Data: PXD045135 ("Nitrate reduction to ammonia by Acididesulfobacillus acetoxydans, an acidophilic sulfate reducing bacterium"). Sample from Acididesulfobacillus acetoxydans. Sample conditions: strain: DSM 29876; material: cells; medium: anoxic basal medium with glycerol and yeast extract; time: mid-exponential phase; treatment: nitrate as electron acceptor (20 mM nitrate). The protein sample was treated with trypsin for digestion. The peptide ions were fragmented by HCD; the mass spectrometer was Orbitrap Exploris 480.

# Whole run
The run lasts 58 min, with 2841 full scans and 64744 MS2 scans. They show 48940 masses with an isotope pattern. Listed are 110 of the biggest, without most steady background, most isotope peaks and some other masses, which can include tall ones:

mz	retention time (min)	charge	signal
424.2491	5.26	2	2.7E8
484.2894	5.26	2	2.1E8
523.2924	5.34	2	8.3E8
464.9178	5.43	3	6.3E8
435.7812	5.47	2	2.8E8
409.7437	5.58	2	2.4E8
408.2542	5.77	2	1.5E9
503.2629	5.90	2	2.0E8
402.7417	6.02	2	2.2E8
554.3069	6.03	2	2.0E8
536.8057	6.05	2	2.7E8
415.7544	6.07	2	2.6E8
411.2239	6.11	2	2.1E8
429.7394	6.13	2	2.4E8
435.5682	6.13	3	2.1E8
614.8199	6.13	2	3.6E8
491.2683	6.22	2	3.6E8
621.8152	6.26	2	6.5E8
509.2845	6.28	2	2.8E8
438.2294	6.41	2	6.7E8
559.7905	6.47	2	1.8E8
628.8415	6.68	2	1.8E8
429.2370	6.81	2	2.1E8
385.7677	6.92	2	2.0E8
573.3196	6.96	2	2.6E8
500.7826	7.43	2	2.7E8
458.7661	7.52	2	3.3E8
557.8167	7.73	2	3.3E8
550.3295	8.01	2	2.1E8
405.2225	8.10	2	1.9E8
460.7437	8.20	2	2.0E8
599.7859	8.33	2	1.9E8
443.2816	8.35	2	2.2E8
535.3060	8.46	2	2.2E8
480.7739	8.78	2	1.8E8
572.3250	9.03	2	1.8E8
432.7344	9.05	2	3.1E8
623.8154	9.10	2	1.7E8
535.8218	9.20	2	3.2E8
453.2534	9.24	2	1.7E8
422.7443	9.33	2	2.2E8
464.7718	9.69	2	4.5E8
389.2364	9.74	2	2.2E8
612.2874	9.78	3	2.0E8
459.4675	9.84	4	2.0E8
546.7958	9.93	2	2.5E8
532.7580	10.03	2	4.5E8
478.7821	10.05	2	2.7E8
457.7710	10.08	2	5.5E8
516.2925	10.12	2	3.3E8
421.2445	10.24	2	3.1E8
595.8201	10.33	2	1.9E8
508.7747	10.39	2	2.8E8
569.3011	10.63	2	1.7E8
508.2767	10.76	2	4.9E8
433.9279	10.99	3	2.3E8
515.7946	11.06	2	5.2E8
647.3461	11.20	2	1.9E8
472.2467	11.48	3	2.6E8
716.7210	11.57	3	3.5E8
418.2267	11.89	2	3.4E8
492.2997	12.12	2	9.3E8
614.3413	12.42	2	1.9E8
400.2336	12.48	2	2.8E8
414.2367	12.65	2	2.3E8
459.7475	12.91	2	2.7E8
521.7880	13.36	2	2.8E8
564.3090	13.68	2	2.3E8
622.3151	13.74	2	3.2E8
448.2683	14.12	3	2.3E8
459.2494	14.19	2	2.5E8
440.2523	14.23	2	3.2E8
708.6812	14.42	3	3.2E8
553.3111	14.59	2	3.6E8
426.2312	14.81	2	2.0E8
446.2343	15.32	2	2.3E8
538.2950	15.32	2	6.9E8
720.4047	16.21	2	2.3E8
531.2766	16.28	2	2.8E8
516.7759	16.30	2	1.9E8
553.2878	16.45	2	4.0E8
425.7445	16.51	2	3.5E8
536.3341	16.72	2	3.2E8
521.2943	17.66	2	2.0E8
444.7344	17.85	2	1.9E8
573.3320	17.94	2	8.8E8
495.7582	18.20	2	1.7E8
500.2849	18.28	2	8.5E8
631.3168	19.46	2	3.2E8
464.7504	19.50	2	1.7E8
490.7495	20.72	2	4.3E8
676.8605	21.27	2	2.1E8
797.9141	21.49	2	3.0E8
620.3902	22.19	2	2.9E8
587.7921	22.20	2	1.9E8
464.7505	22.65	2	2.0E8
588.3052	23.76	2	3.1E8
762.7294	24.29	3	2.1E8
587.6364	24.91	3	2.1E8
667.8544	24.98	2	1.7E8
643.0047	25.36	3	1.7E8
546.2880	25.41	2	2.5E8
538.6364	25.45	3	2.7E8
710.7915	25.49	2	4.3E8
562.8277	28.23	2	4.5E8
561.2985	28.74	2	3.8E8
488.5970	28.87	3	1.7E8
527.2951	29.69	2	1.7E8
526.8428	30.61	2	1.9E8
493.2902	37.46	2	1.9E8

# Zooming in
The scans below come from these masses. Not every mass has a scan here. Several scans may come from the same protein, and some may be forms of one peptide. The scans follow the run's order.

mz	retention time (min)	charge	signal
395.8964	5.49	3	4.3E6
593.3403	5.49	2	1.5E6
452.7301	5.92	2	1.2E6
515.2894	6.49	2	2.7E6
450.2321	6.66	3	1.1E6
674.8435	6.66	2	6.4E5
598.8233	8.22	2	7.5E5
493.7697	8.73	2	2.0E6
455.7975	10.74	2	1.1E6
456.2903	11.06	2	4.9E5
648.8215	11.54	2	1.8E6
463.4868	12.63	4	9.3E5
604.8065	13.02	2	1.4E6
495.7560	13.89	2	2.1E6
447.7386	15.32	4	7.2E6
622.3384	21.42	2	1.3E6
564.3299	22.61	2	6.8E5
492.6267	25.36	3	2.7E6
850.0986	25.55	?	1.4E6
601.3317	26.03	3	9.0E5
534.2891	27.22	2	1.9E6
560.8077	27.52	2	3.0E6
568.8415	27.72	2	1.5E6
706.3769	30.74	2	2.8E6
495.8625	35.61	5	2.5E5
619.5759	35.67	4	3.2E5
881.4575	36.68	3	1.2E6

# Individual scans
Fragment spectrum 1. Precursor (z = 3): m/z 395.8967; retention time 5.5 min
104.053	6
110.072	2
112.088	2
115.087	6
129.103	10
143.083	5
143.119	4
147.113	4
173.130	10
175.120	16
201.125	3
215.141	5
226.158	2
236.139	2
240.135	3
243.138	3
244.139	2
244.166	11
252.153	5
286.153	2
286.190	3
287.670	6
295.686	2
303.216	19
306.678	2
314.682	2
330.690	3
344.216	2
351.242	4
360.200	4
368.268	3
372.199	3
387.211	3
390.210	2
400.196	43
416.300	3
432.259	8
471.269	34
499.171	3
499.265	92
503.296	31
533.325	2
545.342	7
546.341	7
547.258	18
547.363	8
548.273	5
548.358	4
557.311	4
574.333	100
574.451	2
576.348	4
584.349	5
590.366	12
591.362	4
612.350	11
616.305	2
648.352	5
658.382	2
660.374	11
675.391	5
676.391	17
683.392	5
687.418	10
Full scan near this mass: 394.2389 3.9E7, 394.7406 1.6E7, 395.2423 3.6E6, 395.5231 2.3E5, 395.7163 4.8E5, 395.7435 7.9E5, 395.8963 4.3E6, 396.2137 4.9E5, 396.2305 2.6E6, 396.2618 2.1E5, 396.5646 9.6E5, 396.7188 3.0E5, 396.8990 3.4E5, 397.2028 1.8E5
Possible peptides: {"RENVIAAEKR": "very high, 99%"}
Identified fragments:
- y1, 175.12
- y2, 303.22
- y3, 432.26
- y4, 503.30
- y4(2+), 252.15
- y5, 574.33
- y5(2+), 287.67
- y6, 687.42
- y6(2+), 344.22
- b2, 286.15
- b3, 400.20
- b4, 499.27
- b5, 612.35
- b5(2+), 306.68
- b6, 683.39
- y2-NH3, 286.19
- y5-NH3, 557.31
- a3, 372.20
- a4, 471.27
- int. AA-CO, 115.09
- int. AA, 143.08
- R-NH3 immonium, 112.09

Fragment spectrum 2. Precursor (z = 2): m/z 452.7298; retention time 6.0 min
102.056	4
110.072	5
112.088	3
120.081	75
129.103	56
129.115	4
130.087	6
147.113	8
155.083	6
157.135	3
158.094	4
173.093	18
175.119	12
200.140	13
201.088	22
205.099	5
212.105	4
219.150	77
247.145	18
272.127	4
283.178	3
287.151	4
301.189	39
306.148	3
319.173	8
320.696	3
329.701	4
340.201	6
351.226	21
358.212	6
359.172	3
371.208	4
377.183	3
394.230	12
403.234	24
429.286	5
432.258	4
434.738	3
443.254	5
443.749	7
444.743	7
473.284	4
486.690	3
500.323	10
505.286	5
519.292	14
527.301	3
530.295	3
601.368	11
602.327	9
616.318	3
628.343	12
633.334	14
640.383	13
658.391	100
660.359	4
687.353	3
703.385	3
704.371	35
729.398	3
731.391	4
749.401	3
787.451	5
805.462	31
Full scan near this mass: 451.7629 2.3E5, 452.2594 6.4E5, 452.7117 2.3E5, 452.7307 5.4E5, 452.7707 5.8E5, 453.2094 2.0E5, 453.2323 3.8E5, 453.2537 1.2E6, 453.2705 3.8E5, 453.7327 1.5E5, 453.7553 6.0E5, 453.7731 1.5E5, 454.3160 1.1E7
Possible peptides: {"AEANSLSGR": "very high, 99%"}
Identified fragments:
- y1, 175.12
- y3, 319.17
- y4, 432.26
- y5, 519.29
- y6, 633.33
- y7, 704.37
- b2, 201.09
- b3, 272.13
- y1-NH3, 158.09
- a2, 173.09
- E immonium, 102.06
- R-NH3 immonium, 112.09
- R immonium, 129.12
Likely also present: VFGTAKPGK [z=2] - y1 147.11, b2 247.15, y3 301.19, y4 429.29, y5 500.32, y6 601.37, y7 658.39, y8 805.46

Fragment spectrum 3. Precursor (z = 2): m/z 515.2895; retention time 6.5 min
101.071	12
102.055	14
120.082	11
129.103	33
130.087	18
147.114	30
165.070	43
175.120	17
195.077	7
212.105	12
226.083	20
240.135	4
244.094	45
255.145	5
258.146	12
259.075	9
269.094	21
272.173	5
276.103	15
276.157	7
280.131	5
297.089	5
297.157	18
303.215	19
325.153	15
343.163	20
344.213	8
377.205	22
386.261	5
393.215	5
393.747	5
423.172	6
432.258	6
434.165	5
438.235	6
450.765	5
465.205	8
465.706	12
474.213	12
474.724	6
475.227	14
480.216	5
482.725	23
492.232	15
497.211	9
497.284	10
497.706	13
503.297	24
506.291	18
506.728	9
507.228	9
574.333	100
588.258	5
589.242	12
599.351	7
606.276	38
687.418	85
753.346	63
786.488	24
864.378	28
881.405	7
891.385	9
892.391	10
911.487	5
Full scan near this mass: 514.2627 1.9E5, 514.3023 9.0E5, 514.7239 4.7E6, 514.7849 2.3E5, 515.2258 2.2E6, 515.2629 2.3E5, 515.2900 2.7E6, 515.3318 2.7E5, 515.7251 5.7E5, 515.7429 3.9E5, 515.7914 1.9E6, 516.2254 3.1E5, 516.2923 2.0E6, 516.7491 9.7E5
Compared with scan 1, this peptide measures about 156.10 Da lighter. The peaks in common include that scan's y1, y2, y3, y4, y5, y6 and y6(2+). Shifted by that mass: scan 1's b3 to 244.09 (b2 here), b4 to 343.16 (b3 here).
Possible peptides: {"ENVIAAEKR": "very high, 99%"}
Identified fragments:
- y1, 175.12
- y2, 303.22
- y3, 432.26
- y4, 503.30
- y5, 574.33
- y6, 687.42
- y6(2+), 344.21
- y7, 786.49
- y7(2+), 393.75
- y8(2+), 450.77
- b2, 244.09
- b3, 343.16
- b2-H2O, 226.08
- b3-H2O, 325.15
- b4-H2O, 438.24
- a1, 102.06
- int. EK-H2O, 240.14
- int. EK, 258.15
Likely also present: M(+15.99)QFNDTEK [z=2] - y1 147.11, b2 276.10, y2 276.16, y3 377.21, b3 423.17, y4 492.23, y5 606.28, y6 753.35, y7 881.41

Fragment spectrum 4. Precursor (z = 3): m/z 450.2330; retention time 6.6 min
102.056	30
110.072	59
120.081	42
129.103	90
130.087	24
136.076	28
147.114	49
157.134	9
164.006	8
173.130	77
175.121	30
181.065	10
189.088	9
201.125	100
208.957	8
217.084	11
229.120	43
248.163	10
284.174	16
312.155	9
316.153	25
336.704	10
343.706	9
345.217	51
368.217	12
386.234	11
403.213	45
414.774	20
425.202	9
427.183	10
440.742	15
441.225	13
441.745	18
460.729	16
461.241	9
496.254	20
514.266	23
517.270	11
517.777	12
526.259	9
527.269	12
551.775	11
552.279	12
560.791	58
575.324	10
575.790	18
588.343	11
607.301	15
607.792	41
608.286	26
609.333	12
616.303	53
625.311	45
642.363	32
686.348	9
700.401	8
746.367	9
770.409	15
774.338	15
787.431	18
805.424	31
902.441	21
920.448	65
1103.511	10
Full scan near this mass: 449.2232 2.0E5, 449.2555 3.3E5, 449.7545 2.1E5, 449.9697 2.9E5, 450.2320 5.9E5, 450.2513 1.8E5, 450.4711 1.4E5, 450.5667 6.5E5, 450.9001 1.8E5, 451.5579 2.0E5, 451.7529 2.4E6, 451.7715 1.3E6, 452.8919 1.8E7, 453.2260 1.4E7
Possible peptides: {"VESIDYKETHK": "very high, 99%"}
Identified fragments:
- y1, 147.11
- y2, 284.17
- y4, 514.27
- y5, 642.36
- y6, 805.42
- y6(2+), 403.21
- y7, 920.45
- y7(2+), 460.73
- y8(2+), 517.27
- y9(2+), 560.79
- y10(2+), 625.31
- b2, 229.12
- b3, 316.15
- y1-H2O, 129.10
- y1-NH3, 130.09
- y4-H2O, 496.25
- y7-H2O, 902.44
- y9-NH3(2+), 552.28
- y10-H2O(2+), 616.30
- b5-H2O, 526.26
- a2, 201.13
- int. ES-CO, 189.09
- int. ES, 217.08
- E immonium, 102.06
- H immonium, 110.07
- Y immonium, 136.08

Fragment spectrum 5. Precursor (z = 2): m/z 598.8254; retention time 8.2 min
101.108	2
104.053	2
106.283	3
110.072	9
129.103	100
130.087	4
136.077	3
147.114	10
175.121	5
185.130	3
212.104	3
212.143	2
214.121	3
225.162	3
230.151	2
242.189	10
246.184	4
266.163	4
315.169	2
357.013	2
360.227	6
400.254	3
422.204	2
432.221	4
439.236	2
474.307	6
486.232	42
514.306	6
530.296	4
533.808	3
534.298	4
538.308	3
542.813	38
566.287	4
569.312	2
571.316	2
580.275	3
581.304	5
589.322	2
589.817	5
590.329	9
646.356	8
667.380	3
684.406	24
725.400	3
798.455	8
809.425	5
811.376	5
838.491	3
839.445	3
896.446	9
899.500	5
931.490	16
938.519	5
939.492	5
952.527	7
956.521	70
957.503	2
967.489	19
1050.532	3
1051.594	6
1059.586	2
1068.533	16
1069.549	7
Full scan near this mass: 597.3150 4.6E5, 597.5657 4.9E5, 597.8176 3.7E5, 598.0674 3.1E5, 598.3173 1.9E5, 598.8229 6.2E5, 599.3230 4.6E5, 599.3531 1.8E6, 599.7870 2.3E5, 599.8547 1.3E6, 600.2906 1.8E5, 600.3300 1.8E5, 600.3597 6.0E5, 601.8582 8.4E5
Possible peptides: {"KTASYGDTVVR": "high, 90%"}
Identified fragments:
- y1, 175.12
- y4, 474.31
- y5, 589.32
- y6, 646.36
- y7, 809.43
- y8, 896.45
- y9, 967.49
- y10, 1068.53
- b2, 230.15
- y5-H2O, 571.32
- y6-NH3(2+), 315.17
- y10-H2O, 1050.53
- b2-H2O, 212.14
- a1, 101.11
- parent-H2O(2+), 589.82
- Y immonium, 136.08
Likely also present: LKGTNPNINVK [z=2] - y1 147.11, b2 242.19, y2 246.18, y3 360.23, b5 514.31, y6 684.41, b7 725.40, y7 798.46, y8 899.50, b9 952.53, y9 956.52, b10 1051.59

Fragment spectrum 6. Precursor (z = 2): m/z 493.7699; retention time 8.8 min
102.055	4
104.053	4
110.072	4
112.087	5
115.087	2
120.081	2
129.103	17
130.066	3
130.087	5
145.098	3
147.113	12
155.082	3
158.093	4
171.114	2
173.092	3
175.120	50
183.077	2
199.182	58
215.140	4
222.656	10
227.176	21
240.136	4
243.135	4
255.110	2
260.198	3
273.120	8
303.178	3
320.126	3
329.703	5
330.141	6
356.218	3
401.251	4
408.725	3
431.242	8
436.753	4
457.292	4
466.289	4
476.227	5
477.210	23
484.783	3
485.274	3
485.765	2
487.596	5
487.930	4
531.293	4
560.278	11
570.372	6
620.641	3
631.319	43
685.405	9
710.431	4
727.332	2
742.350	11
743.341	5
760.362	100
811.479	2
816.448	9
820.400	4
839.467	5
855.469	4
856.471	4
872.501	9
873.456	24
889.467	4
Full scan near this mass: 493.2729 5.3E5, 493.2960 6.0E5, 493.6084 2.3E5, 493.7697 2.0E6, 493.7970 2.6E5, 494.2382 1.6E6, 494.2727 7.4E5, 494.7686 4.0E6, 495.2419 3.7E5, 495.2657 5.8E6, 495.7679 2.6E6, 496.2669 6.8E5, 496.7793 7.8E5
Possible peptides: {"LLEAEQQR": "very high, 99%"}
Identified fragments:
- y1, 175.12
- y2, 303.18
- y3, 431.24
- y4, 560.28
- y5, 631.32
- y6, 760.36
- y7, 873.46
- b2, 227.18
- b3, 356.22
- y1-NH3, 158.09
- y6-H2O, 742.35
- y6-NH3, 743.34
- a2, 199.18
- int. LE-CO, 215.14
- int. LE, 243.14
- E immonium, 102.06
- R-NH3 immonium, 112.09

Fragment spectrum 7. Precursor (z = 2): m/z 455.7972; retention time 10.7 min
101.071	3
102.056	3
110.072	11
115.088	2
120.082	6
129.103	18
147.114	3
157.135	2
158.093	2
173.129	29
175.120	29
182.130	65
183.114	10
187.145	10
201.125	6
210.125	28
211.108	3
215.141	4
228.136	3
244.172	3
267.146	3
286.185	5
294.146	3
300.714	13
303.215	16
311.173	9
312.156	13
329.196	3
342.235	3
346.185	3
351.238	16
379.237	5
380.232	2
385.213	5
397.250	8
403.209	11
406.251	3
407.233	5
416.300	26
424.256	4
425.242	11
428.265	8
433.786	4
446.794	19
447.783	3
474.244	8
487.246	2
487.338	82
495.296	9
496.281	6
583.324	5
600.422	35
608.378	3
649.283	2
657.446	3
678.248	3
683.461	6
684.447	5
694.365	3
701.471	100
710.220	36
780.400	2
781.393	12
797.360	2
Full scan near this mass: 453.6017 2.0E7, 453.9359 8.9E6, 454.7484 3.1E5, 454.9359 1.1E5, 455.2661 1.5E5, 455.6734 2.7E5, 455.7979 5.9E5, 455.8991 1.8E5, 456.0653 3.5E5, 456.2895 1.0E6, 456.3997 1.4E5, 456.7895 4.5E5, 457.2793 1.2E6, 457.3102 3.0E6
Possible peptides: {"QVT(-18.01)LAIKR": "very low, 25%"}
Identified fragments:
- y1, 175.12
- y2, 303.22
- y3, 416.30
- y4, 487.34
- y4(2+), 244.17
- y5, 600.42
- y5(2+), 300.71
- y6, 683.46
- y6(2+), 342.24
- b2, 228.14
- b3, 311.17
- b4, 424.26
- b5, 495.30
- b6, 608.38
- y1-NH3, 158.09
- b2-H2O, 210.13
- b2-NH3, 211.11
- b3-NH3, 294.15
- b4-H2O, 406.25
- b4-NH3, 407.23
- a1, 101.07
- parent-H2O(2+), 446.79
- int. VT(-18.01), 183.11

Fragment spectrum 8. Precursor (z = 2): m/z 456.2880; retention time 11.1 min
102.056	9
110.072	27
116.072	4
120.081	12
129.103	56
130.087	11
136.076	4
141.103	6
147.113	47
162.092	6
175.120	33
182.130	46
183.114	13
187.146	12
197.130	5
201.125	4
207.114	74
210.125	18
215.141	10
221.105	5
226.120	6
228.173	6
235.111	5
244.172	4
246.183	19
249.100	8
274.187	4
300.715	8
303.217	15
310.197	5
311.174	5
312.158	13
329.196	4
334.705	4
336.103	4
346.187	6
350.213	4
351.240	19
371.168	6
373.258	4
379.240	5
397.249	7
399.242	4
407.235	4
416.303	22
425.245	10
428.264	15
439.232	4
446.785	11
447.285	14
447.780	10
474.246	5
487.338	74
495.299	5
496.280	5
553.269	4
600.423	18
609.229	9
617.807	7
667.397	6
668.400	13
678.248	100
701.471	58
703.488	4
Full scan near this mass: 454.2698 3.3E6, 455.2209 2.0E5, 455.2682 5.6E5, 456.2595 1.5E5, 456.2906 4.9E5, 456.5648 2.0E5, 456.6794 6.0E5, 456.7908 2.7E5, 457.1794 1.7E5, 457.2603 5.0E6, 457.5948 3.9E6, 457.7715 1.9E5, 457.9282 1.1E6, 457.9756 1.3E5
Possible peptides: {"(-17.03)-QVTLAIKR": "very high, 99%"}
Identified fragments:
- y1, 175.12
- y2, 303.22
- y3, 416.30
- y4, 487.34
- y4(2+), 244.17
- y5, 600.42
- y5(2+), 300.72
- y6, 701.47
- y6(2+), 351.24
- b3, 312.16
- b4, 425.25
- b5, 496.28
- b4-H2O, 407.24
- a2, 183.11
- a4, 397.25
- parent-H2O(2+), 447.29
- parent-NH3(2+), 447.78

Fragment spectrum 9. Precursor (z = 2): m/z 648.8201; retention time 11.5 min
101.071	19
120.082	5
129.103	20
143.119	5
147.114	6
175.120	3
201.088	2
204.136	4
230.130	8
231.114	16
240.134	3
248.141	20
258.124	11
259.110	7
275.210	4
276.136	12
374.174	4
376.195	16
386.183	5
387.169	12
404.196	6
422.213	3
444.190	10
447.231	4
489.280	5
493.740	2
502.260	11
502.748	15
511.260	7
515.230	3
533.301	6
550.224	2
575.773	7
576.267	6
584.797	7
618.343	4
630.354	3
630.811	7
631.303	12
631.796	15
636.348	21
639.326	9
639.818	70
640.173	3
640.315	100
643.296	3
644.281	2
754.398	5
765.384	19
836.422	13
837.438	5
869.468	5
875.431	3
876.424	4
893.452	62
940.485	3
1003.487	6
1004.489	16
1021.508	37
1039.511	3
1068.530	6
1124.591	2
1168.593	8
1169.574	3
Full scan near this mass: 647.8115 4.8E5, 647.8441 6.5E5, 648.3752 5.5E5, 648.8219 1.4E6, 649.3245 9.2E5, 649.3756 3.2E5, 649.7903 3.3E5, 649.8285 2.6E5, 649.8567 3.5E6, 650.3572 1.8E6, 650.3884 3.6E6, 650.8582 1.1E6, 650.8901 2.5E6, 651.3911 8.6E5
Possible peptides: {"QFQGAEFREGK": "very high, 99%"}
Identified fragments:
- y1, 147.11
- y2, 204.14
- y4, 489.28
- y5, 636.35
- y6, 765.38
- y7, 836.42
- y8, 893.45
- y8(2+), 447.23
- y9, 1021.51
- y9(2+), 511.26
- y10, 1168.59
- y10(2+), 584.80
- b2, 276.14
- b3, 404.20
- b10(2+), 575.77
- y1-H2O, 129.10
- y5-H2O, 618.34
- y8-H2O, 875.43
- y8-NH3, 876.42
- y9-H2O, 1003.49
- y9-NH3, 1004.49
- y9-H2O(2+), 502.26
- y9-NH3(2+), 502.75
- b2-H2O, 258.12
- b2-NH3, 259.11
- b3-H2O, 386.18
- b3-NH3, 387.17
- b4-NH3, 444.19
- b5-NH3, 515.23
- b6-H2O, 643.30
- b6-NH3, 644.28
- a1, 101.07
- a2, 248.14
- a3, 376.20
- parent-H2O(2+), 639.82
- parent-NH3(2+), 640.32
- int. AE, 201.09
- F immonium, 120.08

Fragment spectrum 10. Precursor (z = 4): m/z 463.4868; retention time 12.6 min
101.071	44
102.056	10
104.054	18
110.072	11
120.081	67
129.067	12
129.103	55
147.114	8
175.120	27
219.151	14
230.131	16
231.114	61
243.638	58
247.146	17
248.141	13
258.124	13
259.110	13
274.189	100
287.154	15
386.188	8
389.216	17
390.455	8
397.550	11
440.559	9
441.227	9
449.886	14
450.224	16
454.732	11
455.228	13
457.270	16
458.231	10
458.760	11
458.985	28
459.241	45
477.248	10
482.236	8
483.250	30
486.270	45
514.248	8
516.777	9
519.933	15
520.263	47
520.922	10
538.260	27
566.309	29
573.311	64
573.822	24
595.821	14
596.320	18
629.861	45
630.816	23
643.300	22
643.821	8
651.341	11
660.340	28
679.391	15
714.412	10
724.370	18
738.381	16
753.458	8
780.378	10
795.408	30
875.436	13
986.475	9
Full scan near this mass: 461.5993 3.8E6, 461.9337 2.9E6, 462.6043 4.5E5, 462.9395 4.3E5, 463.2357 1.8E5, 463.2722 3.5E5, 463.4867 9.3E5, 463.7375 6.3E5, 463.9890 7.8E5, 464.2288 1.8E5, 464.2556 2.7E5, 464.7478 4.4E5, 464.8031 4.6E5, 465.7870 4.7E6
Possible peptides: {"QFQGAEFREGKSPDVR": "very high, 99%"}
Identified fragments:
- y1, 175.12
- y2, 274.19
- y3, 389.22
- y4, 486.27
- y4(2+), 243.64
- y5(2+), 287.15
- y10(2+), 595.82
- y10(3+), 397.55
- y11(2+), 660.34
- y11(3+), 440.56
- y13(2+), 724.37
- y13(3+), 483.25
- y11-H2O(2+), 651.34
- b2-H2O, 258.12
- b2-NH3, 259.11
- b3-H2O, 386.19
- b5-H2O, 514.25
- b11-H2O(2+), 630.82
- a1, 101.07
- a2, 248.14
- parent-H2O(4+), 458.99
- int. GA, 129.07
- E immonium, 102.06
- F immonium, 120.08
- y10(2+) iso1, 596.32

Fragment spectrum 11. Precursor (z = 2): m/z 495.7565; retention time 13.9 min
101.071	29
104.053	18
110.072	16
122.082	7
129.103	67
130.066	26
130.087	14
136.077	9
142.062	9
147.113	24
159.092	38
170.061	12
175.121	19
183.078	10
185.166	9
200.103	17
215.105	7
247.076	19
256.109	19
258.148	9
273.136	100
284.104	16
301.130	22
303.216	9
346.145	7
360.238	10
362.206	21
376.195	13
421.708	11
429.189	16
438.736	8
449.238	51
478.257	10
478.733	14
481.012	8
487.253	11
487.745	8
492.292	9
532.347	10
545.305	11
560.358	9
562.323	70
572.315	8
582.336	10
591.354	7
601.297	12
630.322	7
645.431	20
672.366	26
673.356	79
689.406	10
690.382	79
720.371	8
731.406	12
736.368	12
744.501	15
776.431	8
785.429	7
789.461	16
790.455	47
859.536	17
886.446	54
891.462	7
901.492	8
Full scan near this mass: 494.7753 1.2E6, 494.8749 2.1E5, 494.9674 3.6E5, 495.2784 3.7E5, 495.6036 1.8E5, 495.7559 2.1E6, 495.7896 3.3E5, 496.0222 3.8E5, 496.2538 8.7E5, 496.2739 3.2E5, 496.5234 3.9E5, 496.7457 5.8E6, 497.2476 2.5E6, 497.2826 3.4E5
Possible peptides: {"NWQLSSQK": "very high, 99%"}
Identified fragments:
- y1, 147.11
- y3, 362.21
- y4, 449.24
- y5, 562.32
- y6, 690.38
- y7(2+), 438.74
- b2, 301.13
- b3, 429.19
- y1-H2O, 129.10
- y1-NH3, 130.09
- y2-NH3, 258.15
- y6-H2O, 672.37
- y6-NH3, 673.36
- b2-NH3, 284.10
- a2, 273.14
- Q immonium, 101.07
- W immonium, 159.09
Likely also present: MDVLKVSAK [z=2] - b2 247.08, b3 346.15, y5 532.35, y6 645.43, y7 744.50

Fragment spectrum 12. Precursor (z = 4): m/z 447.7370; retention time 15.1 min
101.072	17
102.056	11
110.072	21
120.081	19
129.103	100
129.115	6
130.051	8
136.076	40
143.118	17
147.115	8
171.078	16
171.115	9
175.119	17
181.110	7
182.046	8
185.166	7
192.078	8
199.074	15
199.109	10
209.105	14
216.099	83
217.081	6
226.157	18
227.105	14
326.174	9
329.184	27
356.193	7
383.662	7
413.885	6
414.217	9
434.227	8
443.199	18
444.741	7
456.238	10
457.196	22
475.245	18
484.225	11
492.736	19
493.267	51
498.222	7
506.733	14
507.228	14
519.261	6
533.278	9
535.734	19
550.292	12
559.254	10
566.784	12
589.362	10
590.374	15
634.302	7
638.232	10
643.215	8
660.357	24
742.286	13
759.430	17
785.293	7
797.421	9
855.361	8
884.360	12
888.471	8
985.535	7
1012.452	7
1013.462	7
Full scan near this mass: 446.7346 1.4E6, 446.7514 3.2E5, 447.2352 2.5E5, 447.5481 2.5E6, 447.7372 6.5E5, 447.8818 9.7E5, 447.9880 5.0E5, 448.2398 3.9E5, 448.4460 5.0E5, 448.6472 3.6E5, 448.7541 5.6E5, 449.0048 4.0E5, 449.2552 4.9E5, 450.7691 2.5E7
Possible peptides: {"VAANYGLNPEVGKYHR": "very high, 99%"}
Identified fragments:
- y1, 175.12
- y3, 475.25
- y5, 660.36
- y6, 759.43
- y7, 888.47
- y7(2+), 444.74
- y8, 985.54
- y8(2+), 493.27
- y8(3+), 329.18
- y9(2+), 550.29
- b2, 171.12
- b4, 356.19
- b5, 519.26
- b6-NH3, 559.25
- a2, 143.12
- int. PEV, 326.17
- E immonium, 102.06
- H immonium, 110.07
- R immonium, 129.12
- Y immonium, 136.08

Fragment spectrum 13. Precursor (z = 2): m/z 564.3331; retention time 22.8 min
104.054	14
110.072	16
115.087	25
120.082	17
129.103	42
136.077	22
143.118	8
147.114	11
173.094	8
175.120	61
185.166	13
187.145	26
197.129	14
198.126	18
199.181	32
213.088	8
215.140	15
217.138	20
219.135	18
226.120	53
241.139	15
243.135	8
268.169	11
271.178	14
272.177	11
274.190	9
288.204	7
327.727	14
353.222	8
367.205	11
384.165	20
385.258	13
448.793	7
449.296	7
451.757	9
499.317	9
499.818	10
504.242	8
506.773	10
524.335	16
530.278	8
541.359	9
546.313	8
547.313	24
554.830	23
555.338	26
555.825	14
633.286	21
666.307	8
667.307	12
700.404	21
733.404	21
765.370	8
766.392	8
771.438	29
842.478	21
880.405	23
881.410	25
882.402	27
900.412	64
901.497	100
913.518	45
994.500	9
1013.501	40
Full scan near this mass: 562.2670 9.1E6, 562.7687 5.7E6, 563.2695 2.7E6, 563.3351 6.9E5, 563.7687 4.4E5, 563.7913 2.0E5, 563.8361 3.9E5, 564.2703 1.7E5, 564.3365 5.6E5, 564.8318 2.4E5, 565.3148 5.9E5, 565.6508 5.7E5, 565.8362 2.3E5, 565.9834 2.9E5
Possible peptides: {"ITAAASLDLPR": "high, 90%"}
Identified fragments:
- y1, 175.12
- y2, 272.18
- y3, 385.26
- y6, 700.40
- y7, 771.44
- y8, 842.48
- y9, 913.52
- b2, 215.14
- b2-H2O, 197.13
- b3-H2O, 268.17
- a2, 187.15

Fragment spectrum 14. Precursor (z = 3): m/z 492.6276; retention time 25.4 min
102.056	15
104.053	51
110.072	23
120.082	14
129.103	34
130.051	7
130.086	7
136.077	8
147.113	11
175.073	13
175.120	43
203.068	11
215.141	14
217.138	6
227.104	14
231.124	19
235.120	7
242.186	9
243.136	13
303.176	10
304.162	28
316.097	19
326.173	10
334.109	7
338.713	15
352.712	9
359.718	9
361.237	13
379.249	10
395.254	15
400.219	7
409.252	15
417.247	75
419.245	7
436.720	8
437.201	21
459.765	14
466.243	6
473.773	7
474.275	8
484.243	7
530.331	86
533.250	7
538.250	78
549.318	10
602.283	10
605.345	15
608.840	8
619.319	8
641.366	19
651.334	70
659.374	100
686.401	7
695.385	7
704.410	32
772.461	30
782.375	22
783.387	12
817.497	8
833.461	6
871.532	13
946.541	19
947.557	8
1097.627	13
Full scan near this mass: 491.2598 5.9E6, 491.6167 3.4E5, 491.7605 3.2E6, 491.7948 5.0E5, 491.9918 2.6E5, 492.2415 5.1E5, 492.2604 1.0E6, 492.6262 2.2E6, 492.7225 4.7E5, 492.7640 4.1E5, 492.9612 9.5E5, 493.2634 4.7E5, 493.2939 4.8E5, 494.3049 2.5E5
Possible peptides: {"IKHPEVLEILER": "very high, 99%"}
Identified fragments:
- y1, 175.12
- y2, 304.16
- y3, 417.25
- y4, 530.33
- y5, 659.37
- y6, 772.46
- y7, 871.53
- y9, 1097.63
- y9(2+), 549.32
- b2, 242.19
- b3, 379.25
- b5, 605.35
- b5(2+), 303.18
- b6, 704.41
- b6(2+), 352.71
- b7, 817.50
- b7(2+), 409.25
- b8, 946.54
- b8(2+), 473.77
- y3-NH3, 400.22
- y5-H2O, 641.37
- y10-H2O(2+), 608.84
- b3-H2O, 361.24
- b6-H2O, 686.40
- int. LE-CO, 215.14
- int. PE, 227.10
- int. HP, 235.12
- int. LE, 243.14
- int. PEV, 326.17
- E immonium, 102.06
- H immonium, 110.07
- b8(2+) iso1, 474.28
Likely also present: DSMLTMMR [z=2] - b2 203.07, b3 334.11, y3 437.20, y4 538.25, y5 651.33, y6 782.38

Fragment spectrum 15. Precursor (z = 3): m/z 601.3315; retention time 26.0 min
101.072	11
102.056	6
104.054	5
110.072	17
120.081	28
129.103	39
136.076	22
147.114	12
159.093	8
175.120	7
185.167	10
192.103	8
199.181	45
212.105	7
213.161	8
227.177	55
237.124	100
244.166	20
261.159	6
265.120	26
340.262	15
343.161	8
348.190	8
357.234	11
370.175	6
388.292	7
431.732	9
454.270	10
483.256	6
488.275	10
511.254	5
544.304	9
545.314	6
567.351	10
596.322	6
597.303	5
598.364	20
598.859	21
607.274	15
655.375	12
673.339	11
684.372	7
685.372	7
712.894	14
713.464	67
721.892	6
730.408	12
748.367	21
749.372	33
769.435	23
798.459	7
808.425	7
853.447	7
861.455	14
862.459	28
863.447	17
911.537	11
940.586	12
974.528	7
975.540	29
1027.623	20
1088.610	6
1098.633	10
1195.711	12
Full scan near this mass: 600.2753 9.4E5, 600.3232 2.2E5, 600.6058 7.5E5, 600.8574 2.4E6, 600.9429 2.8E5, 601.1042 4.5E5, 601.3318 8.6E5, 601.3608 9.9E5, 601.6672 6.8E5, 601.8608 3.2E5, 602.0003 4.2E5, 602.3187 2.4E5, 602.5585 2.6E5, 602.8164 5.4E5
Possible peptides: {"TYLDNPASNIPLDKIK": "very high, 99%"}
Identified fragments:
- y1, 147.11
- y3, 388.29
- y6, 713.46
- y6(2+), 357.23
- y8, 940.59
- y9, 1027.62
- y11, 1195.71
- y11(2+), 598.36
- y12(2+), 655.38
- y13(2+), 712.89
- y14(2+), 769.44
- b2, 265.12
- b5, 607.27
- y1-H2O, 129.10
- a2, 237.12
- int. LDN, 343.16
- int. NPAS, 370.18
- int. PLDK, 454.27
- int. PASNI, 483.26
- int. PLDKI, 567.35
- Y immonium, 136.08

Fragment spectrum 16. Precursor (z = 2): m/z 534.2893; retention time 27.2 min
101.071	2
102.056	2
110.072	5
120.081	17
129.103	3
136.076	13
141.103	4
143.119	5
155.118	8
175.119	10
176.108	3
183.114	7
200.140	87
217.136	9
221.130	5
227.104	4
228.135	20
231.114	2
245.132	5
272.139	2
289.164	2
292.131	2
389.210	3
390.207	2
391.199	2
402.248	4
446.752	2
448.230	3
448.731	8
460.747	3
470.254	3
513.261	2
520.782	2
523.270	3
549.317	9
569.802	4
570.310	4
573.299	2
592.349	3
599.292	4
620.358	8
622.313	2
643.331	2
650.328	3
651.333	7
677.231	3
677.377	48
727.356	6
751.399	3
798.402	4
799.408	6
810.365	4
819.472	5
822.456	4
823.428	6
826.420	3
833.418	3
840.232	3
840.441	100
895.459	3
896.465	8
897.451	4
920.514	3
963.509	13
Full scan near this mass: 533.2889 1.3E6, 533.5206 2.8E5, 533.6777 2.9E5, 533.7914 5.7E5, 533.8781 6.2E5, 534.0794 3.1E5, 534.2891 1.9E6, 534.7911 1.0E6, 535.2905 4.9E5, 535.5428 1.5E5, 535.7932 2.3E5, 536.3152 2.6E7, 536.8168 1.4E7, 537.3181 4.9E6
Possible peptides: {"NIYGAFLNR": "very high, 99%"}
Identified fragments:
- y1, 175.12
- y2, 289.16
- y3, 402.25
- y4, 549.32
- y5, 620.36
- y6, 677.38
- y7, 840.44
- b2, 228.14
- b3, 391.20
- y2-NH3, 272.14
- a2, 200.14
- int. YGA, 292.13
- F immonium, 120.08
- Y immonium, 136.08

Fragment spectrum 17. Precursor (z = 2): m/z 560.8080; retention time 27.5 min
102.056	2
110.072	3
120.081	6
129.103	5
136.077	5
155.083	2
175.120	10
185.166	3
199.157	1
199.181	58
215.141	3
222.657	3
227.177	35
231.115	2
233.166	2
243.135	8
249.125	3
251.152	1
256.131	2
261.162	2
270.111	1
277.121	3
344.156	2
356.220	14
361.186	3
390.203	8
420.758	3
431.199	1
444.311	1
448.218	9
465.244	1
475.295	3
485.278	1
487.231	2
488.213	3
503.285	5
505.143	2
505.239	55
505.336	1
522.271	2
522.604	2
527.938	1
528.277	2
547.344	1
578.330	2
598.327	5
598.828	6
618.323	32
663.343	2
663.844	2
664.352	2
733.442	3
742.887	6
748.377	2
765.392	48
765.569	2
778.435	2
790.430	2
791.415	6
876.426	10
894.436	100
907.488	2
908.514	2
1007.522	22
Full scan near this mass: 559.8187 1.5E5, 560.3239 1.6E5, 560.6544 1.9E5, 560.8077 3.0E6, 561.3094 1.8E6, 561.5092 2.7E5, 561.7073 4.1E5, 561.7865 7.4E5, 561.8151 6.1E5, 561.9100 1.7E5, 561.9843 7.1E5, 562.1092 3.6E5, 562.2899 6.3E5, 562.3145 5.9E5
Possible peptides: {"ILEFLGSGER": "very high, 99%"}
Identified fragments:
- y1, 175.12
- y3, 361.19
- y4, 448.22
- y5, 505.24
- y6, 618.32
- y7, 765.39
- y8, 894.44
- y9, 1007.52
- b2, 227.18
- b3, 356.22
- b4, 503.29
- y3-NH3, 344.16
- y5-H2O, 487.23
- y5-NH3, 488.21
- y8-H2O, 876.43
- b4-H2O, 485.28
- a2, 199.18
- a4, 475.30
- int. LE-CO, 215.14
- int. FL-CO, 233.17
- int. LE, 243.14
- int. EF-CO, 249.13
- int. FL, 261.16
- int. EF, 277.12
- int. LEF, 390.20
- E immonium, 102.06
- F immonium, 120.08

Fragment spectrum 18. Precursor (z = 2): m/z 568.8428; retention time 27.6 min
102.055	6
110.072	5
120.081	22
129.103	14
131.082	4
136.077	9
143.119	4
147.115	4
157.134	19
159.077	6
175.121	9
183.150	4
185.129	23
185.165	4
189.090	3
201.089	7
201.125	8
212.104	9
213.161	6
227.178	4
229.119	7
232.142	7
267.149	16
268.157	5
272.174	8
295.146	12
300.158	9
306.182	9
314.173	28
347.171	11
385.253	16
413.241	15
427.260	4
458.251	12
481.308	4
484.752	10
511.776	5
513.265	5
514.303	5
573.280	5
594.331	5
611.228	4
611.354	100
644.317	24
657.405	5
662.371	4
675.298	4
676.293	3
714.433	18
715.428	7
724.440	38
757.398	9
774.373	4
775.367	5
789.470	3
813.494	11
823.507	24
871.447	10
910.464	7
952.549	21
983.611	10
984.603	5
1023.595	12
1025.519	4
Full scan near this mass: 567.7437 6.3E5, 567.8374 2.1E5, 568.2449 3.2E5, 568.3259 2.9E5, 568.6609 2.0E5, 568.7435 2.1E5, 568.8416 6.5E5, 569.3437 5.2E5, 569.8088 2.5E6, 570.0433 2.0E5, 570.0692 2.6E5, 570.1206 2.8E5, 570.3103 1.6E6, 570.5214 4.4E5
Possible peptides: {"LAEVLPELPR": "very high, 99%"}
Identified fragments:
- y1, 175.12
- y2, 272.17
- y3, 385.25
- y4, 514.30
- y5, 611.35
- y5(2+), 306.18
- y6, 724.44
- y7, 823.51
- y8, 952.55
- y9, 1023.60
- b2, 185.13
- b3, 314.17
- b4, 413.24
- y5-NH3, 594.33
- a2, 157.13
- int. VL-CO, 185.17
- int. AE, 201.09
- int. EV-CO, 201.13
- int. VL, 213.16
- int. EV, 229.12
- int. AEV, 300.16
- E immonium, 102.06
Likely also present: TGGDIYIGIVGPVRTGK [z=3] - y1 147.12, b2 159.08, y6 657.41, y7 714.43, y8 813.49, y10 983.61

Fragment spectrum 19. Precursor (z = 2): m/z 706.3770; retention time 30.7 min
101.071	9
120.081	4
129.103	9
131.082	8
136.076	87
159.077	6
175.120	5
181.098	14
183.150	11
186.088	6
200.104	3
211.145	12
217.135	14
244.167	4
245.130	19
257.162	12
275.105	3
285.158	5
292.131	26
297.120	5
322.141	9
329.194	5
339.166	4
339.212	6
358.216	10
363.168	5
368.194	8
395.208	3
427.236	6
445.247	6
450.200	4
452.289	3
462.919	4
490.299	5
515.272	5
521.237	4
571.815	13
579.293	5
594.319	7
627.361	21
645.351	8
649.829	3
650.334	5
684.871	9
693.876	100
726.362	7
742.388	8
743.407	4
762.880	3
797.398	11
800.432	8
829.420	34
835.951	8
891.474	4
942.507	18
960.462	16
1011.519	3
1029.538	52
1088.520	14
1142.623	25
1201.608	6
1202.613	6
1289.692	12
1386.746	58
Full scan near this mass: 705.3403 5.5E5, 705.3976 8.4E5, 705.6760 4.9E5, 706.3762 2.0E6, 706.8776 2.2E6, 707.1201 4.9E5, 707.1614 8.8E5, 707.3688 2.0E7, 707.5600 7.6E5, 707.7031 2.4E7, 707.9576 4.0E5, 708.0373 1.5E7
Possible peptides: {"LPIQYAFSYPGR": "very high, 99%"}
Identified fragments:
- y1, 175.12
- y3, 329.19
- y5, 579.29
- y6, 726.36
- y7, 797.40
- y8, 960.46
- y9, 1088.52
- y10, 1201.61
- y11(2+), 649.83
- b2, 211.15
- b4, 452.29
- a2, 183.15
- int. QYA, 363.17
- Q immonium, 101.07
- F immonium, 120.08
- Y immonium, 136.08
- y11(2+) iso1, 650.33
- y10 iso1, 1202.61
Likely also present: SAYQAGGVPFLSISDHTLTR [z=3] - b2 159.08, b3 322.14, b4 450.20, y4 490.30, b5 521.24, y5 627.36, y6 742.39, y7 829.42, y8 942.51, y9 1029.54, y10 1142.62, y11 1289.69, y12 1386.75

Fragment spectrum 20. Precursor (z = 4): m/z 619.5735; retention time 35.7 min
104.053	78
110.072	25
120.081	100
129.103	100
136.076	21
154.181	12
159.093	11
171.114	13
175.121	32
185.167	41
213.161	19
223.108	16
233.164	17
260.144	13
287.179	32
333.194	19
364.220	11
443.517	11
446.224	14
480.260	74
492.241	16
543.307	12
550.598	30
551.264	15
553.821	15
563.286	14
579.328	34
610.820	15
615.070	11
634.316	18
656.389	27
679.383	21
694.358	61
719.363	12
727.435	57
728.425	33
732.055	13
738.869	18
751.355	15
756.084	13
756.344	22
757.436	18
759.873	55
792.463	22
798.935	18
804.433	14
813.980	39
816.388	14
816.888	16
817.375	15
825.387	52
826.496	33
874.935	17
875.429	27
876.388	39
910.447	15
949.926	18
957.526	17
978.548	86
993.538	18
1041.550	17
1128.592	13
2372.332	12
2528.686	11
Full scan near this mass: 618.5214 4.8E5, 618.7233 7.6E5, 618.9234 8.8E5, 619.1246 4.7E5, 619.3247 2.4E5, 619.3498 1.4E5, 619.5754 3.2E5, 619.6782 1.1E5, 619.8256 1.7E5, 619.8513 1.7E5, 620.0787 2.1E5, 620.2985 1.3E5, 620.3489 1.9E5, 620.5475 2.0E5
Possible peptides: {"AFRPALAVMMEEEAARELRER": "high, 90%"}
Identified fragments:
- y1, 175.12
- y4(2+), 287.18
- y11(2+), 694.36
- y12(2+), 759.87
- y13(2+), 825.39
- y13(3+), 550.60
- y14(2+), 874.94
- y15(2+), 910.45
- b5, 543.31
- b6, 656.39
- b7, 727.44
- b7(2+), 364.22
- b8, 826.50
- b9, 957.53
- y12-NH3(2+), 751.36
- y13-H2O(2+), 816.39
- y13-NH3(2+), 816.89
- parent-H2O(4+), 615.07
- int. AV, 171.11
- M immonium, 104.05
- F immonium, 120.08
- y14(2+) iso1, 875.43

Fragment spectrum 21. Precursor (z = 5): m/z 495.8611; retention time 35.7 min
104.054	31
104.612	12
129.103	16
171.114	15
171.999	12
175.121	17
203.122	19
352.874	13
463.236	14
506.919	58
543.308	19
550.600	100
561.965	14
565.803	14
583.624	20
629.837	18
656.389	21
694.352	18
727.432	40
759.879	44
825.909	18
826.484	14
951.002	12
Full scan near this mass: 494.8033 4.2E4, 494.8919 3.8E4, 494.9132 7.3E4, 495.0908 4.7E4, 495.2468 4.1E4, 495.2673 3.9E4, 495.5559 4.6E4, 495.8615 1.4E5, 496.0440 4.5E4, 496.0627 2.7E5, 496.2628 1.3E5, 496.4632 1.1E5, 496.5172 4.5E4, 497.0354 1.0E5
Same neutral mass as scan 20, in a different charge state and at about the same time. The peaks in common include scan 20's b5, b6, b7, b8, y1, y11(2+), y12(2+) and y13(3+).
Possible peptides: {"AFRPALAVMMEEEAARELRER": "high, 90%"}
Identified fragments:
- y1, 175.12
- y10(2+), 629.84
- y11(2+), 694.35
- y11(3+), 463.24
- y12(2+), 759.88
- y12(3+), 506.92
- y13(3+), 550.60
- y14(3+), 583.62
- b5, 543.31
- b6, 656.39
- b7, 727.43
- b8, 826.48
- int. AV, 171.11
- M immonium, 104.05

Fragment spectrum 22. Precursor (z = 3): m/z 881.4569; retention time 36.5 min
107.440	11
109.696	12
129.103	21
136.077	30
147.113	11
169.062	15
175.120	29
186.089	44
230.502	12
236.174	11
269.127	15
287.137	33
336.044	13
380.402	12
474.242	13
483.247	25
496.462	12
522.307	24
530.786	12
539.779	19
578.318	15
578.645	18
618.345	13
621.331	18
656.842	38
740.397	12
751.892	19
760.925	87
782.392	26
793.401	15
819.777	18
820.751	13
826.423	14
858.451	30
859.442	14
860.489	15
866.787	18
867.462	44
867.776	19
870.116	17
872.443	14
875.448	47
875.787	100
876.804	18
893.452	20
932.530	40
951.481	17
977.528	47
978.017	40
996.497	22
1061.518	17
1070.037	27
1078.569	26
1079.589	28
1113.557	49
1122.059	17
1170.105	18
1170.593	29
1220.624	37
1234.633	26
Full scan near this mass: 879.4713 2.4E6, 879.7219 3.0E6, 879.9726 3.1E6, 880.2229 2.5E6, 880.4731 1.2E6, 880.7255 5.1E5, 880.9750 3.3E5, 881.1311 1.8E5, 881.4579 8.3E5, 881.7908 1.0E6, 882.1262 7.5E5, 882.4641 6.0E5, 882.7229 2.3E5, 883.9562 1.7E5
Possible peptides: {"GQTLSFFEPDRERFPALELAYR": "very high, 99%"}
Identified fragments:
- y1, 175.12
- y4, 522.31
- y8, 932.53
- y9, 1079.59
- y10(2+), 618.35
- y12(2+), 760.93
- y17(2+), 1078.57
- y18(2+), 1122.06
- b2, 186.09
- b3, 287.14
- b13(2+), 782.39
- b17(2+), 996.50
- b21(2+), 1234.63
- y14-NH3(2+), 858.45
- y17-NH3(2+), 1070.04
- y18-NH3(2+), 1113.56
- y19-NH3(2+), 1170.11
- y20-NH3(2+), 1220.62
- b2-NH3, 169.06
- b3-H2O, 269.13
- parent-H2O(3+), 875.45
- parent-NH3(3+), 875.79
- Y immonium, 136.08

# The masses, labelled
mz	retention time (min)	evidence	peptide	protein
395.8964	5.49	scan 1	RENVIAAEKR	HTH ArsR-type DNA-binding domain protein (A0A8S0W425)
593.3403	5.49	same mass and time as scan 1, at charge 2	RENVIAAEKR	HTH ArsR-type DNA-binding domain protein (A0A8S0W425)
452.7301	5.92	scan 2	AEANSLSGR	2-amino-4-ketopentanoate thiolase (A0A8S0Y212)
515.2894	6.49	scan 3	ENVIAAEKR	HTH ArsR-type DNA-binding domain protein (A0A8S0W425)
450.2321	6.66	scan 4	VESIDYKETHK	rpsR
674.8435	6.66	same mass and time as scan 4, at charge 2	VESIDYKETHK	rpsR
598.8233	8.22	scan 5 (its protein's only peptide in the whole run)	KTASYGDTVVR	Phosphatidylethanolamine N-methyltransferase (A0A8S0W9N7) (rests on one peptide)
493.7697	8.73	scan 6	LLEAEQQR	Antitoxin (A0A8S0W8Y7)
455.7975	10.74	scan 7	QVT(-18.01)LAIKR (only a guess)	rpsR, if the peptide is right
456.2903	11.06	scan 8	(-17.03)-QVTLAIKR	rpsR
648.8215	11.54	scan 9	QFQGAEFREGK	2-amino-4-ketopentanoate thiolase (A0A8S0Y212)
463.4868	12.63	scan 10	QFQGAEFREGKSPDVR	2-amino-4-ketopentanoate thiolase (A0A8S0Y212)
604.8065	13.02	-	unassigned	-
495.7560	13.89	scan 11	NWQLSSQK	DNA helicase II (A0A8S0WPQ5)
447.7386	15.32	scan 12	VAANYGLNPEVGKYHR	DNA helicase II (A0A8S0WPQ5)
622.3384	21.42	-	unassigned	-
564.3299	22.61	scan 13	ITAAASLDLPR	DNA helicase II (A0A8S0WPQ5)
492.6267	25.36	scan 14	IKHPEVLEILER	HTH ArsR-type DNA-binding domain protein (A0A8S0W425)
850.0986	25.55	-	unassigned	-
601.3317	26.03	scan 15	TYLDNPASNIPLDKIK	Bacterial periplasmic spermidine/putrescine-binding protein (A0A8S0Y4X4)
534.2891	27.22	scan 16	NIYGAFLNR	Bacterial periplasmic spermidine/putrescine-binding protein (A0A8S0Y4X4)
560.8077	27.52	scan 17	ILEFLGSGER	HTH ArsR-type DNA-binding domain protein (A0A8S0W425)
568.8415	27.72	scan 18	LAEVLPELPR	DNA helicase II (A0A8S0WPQ5)
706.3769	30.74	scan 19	LPIQYAFSYPGR	dxr
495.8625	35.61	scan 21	AFRPALAVMMEEEAARELRER	dxr
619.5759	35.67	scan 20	AFRPALAVMMEEEAARELRER	dxr
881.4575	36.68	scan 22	GQTLSFFEPDRERFPALELAYR	dxr

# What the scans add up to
- Scans 1, 3, 14 and 17: 4 peptides of HTH ArsR-type DNA-binding domain protein (DEACI_2871, A0A8S0W425). These scans cover residues 26-35, 60-69 and 77-88 of its 108 residues.
- Scans 2, 9 and 10: 3 peptides of 2-amino-4-ketopentanoate thiolase (DEACI_0847, A0A8S0Y212). These scans cover residues 11-26 and 32-40 of its 145 residues.
- Scans 4 and 8: 2 peptides of Small ribosomal subunit protein bS18 (rpsR, A0A8S0W1R9). These scans cover residues 21-31 and 57-64 of its 76 residues. Scan 7 may belong here too.
- Scans 11, 12, 13 and 18: 4 peptides of DNA helicase II (DEACI_2538, A0A8S0WPQ5). These scans cover residues 21-31, 123-130, 169-178 and 242-257 of its 395 residues.
- Scans 15 and 16: 2 peptides of Bacterial periplasmic spermidine/putrescine-binding protein (DEACI_2782, A0A8S0Y4X4). These scans cover residues 123-131 and 321-336 of its 360 residues.
- Scans 19, 20, 21 and 22: 3 peptides of 1-deoxy-D-xylulose 5-phosphate reductoisomerase (dxr, A0A8S0XZQ8). These scans cover residues 48-68, 265-276 and 288-309 of its 382 residues.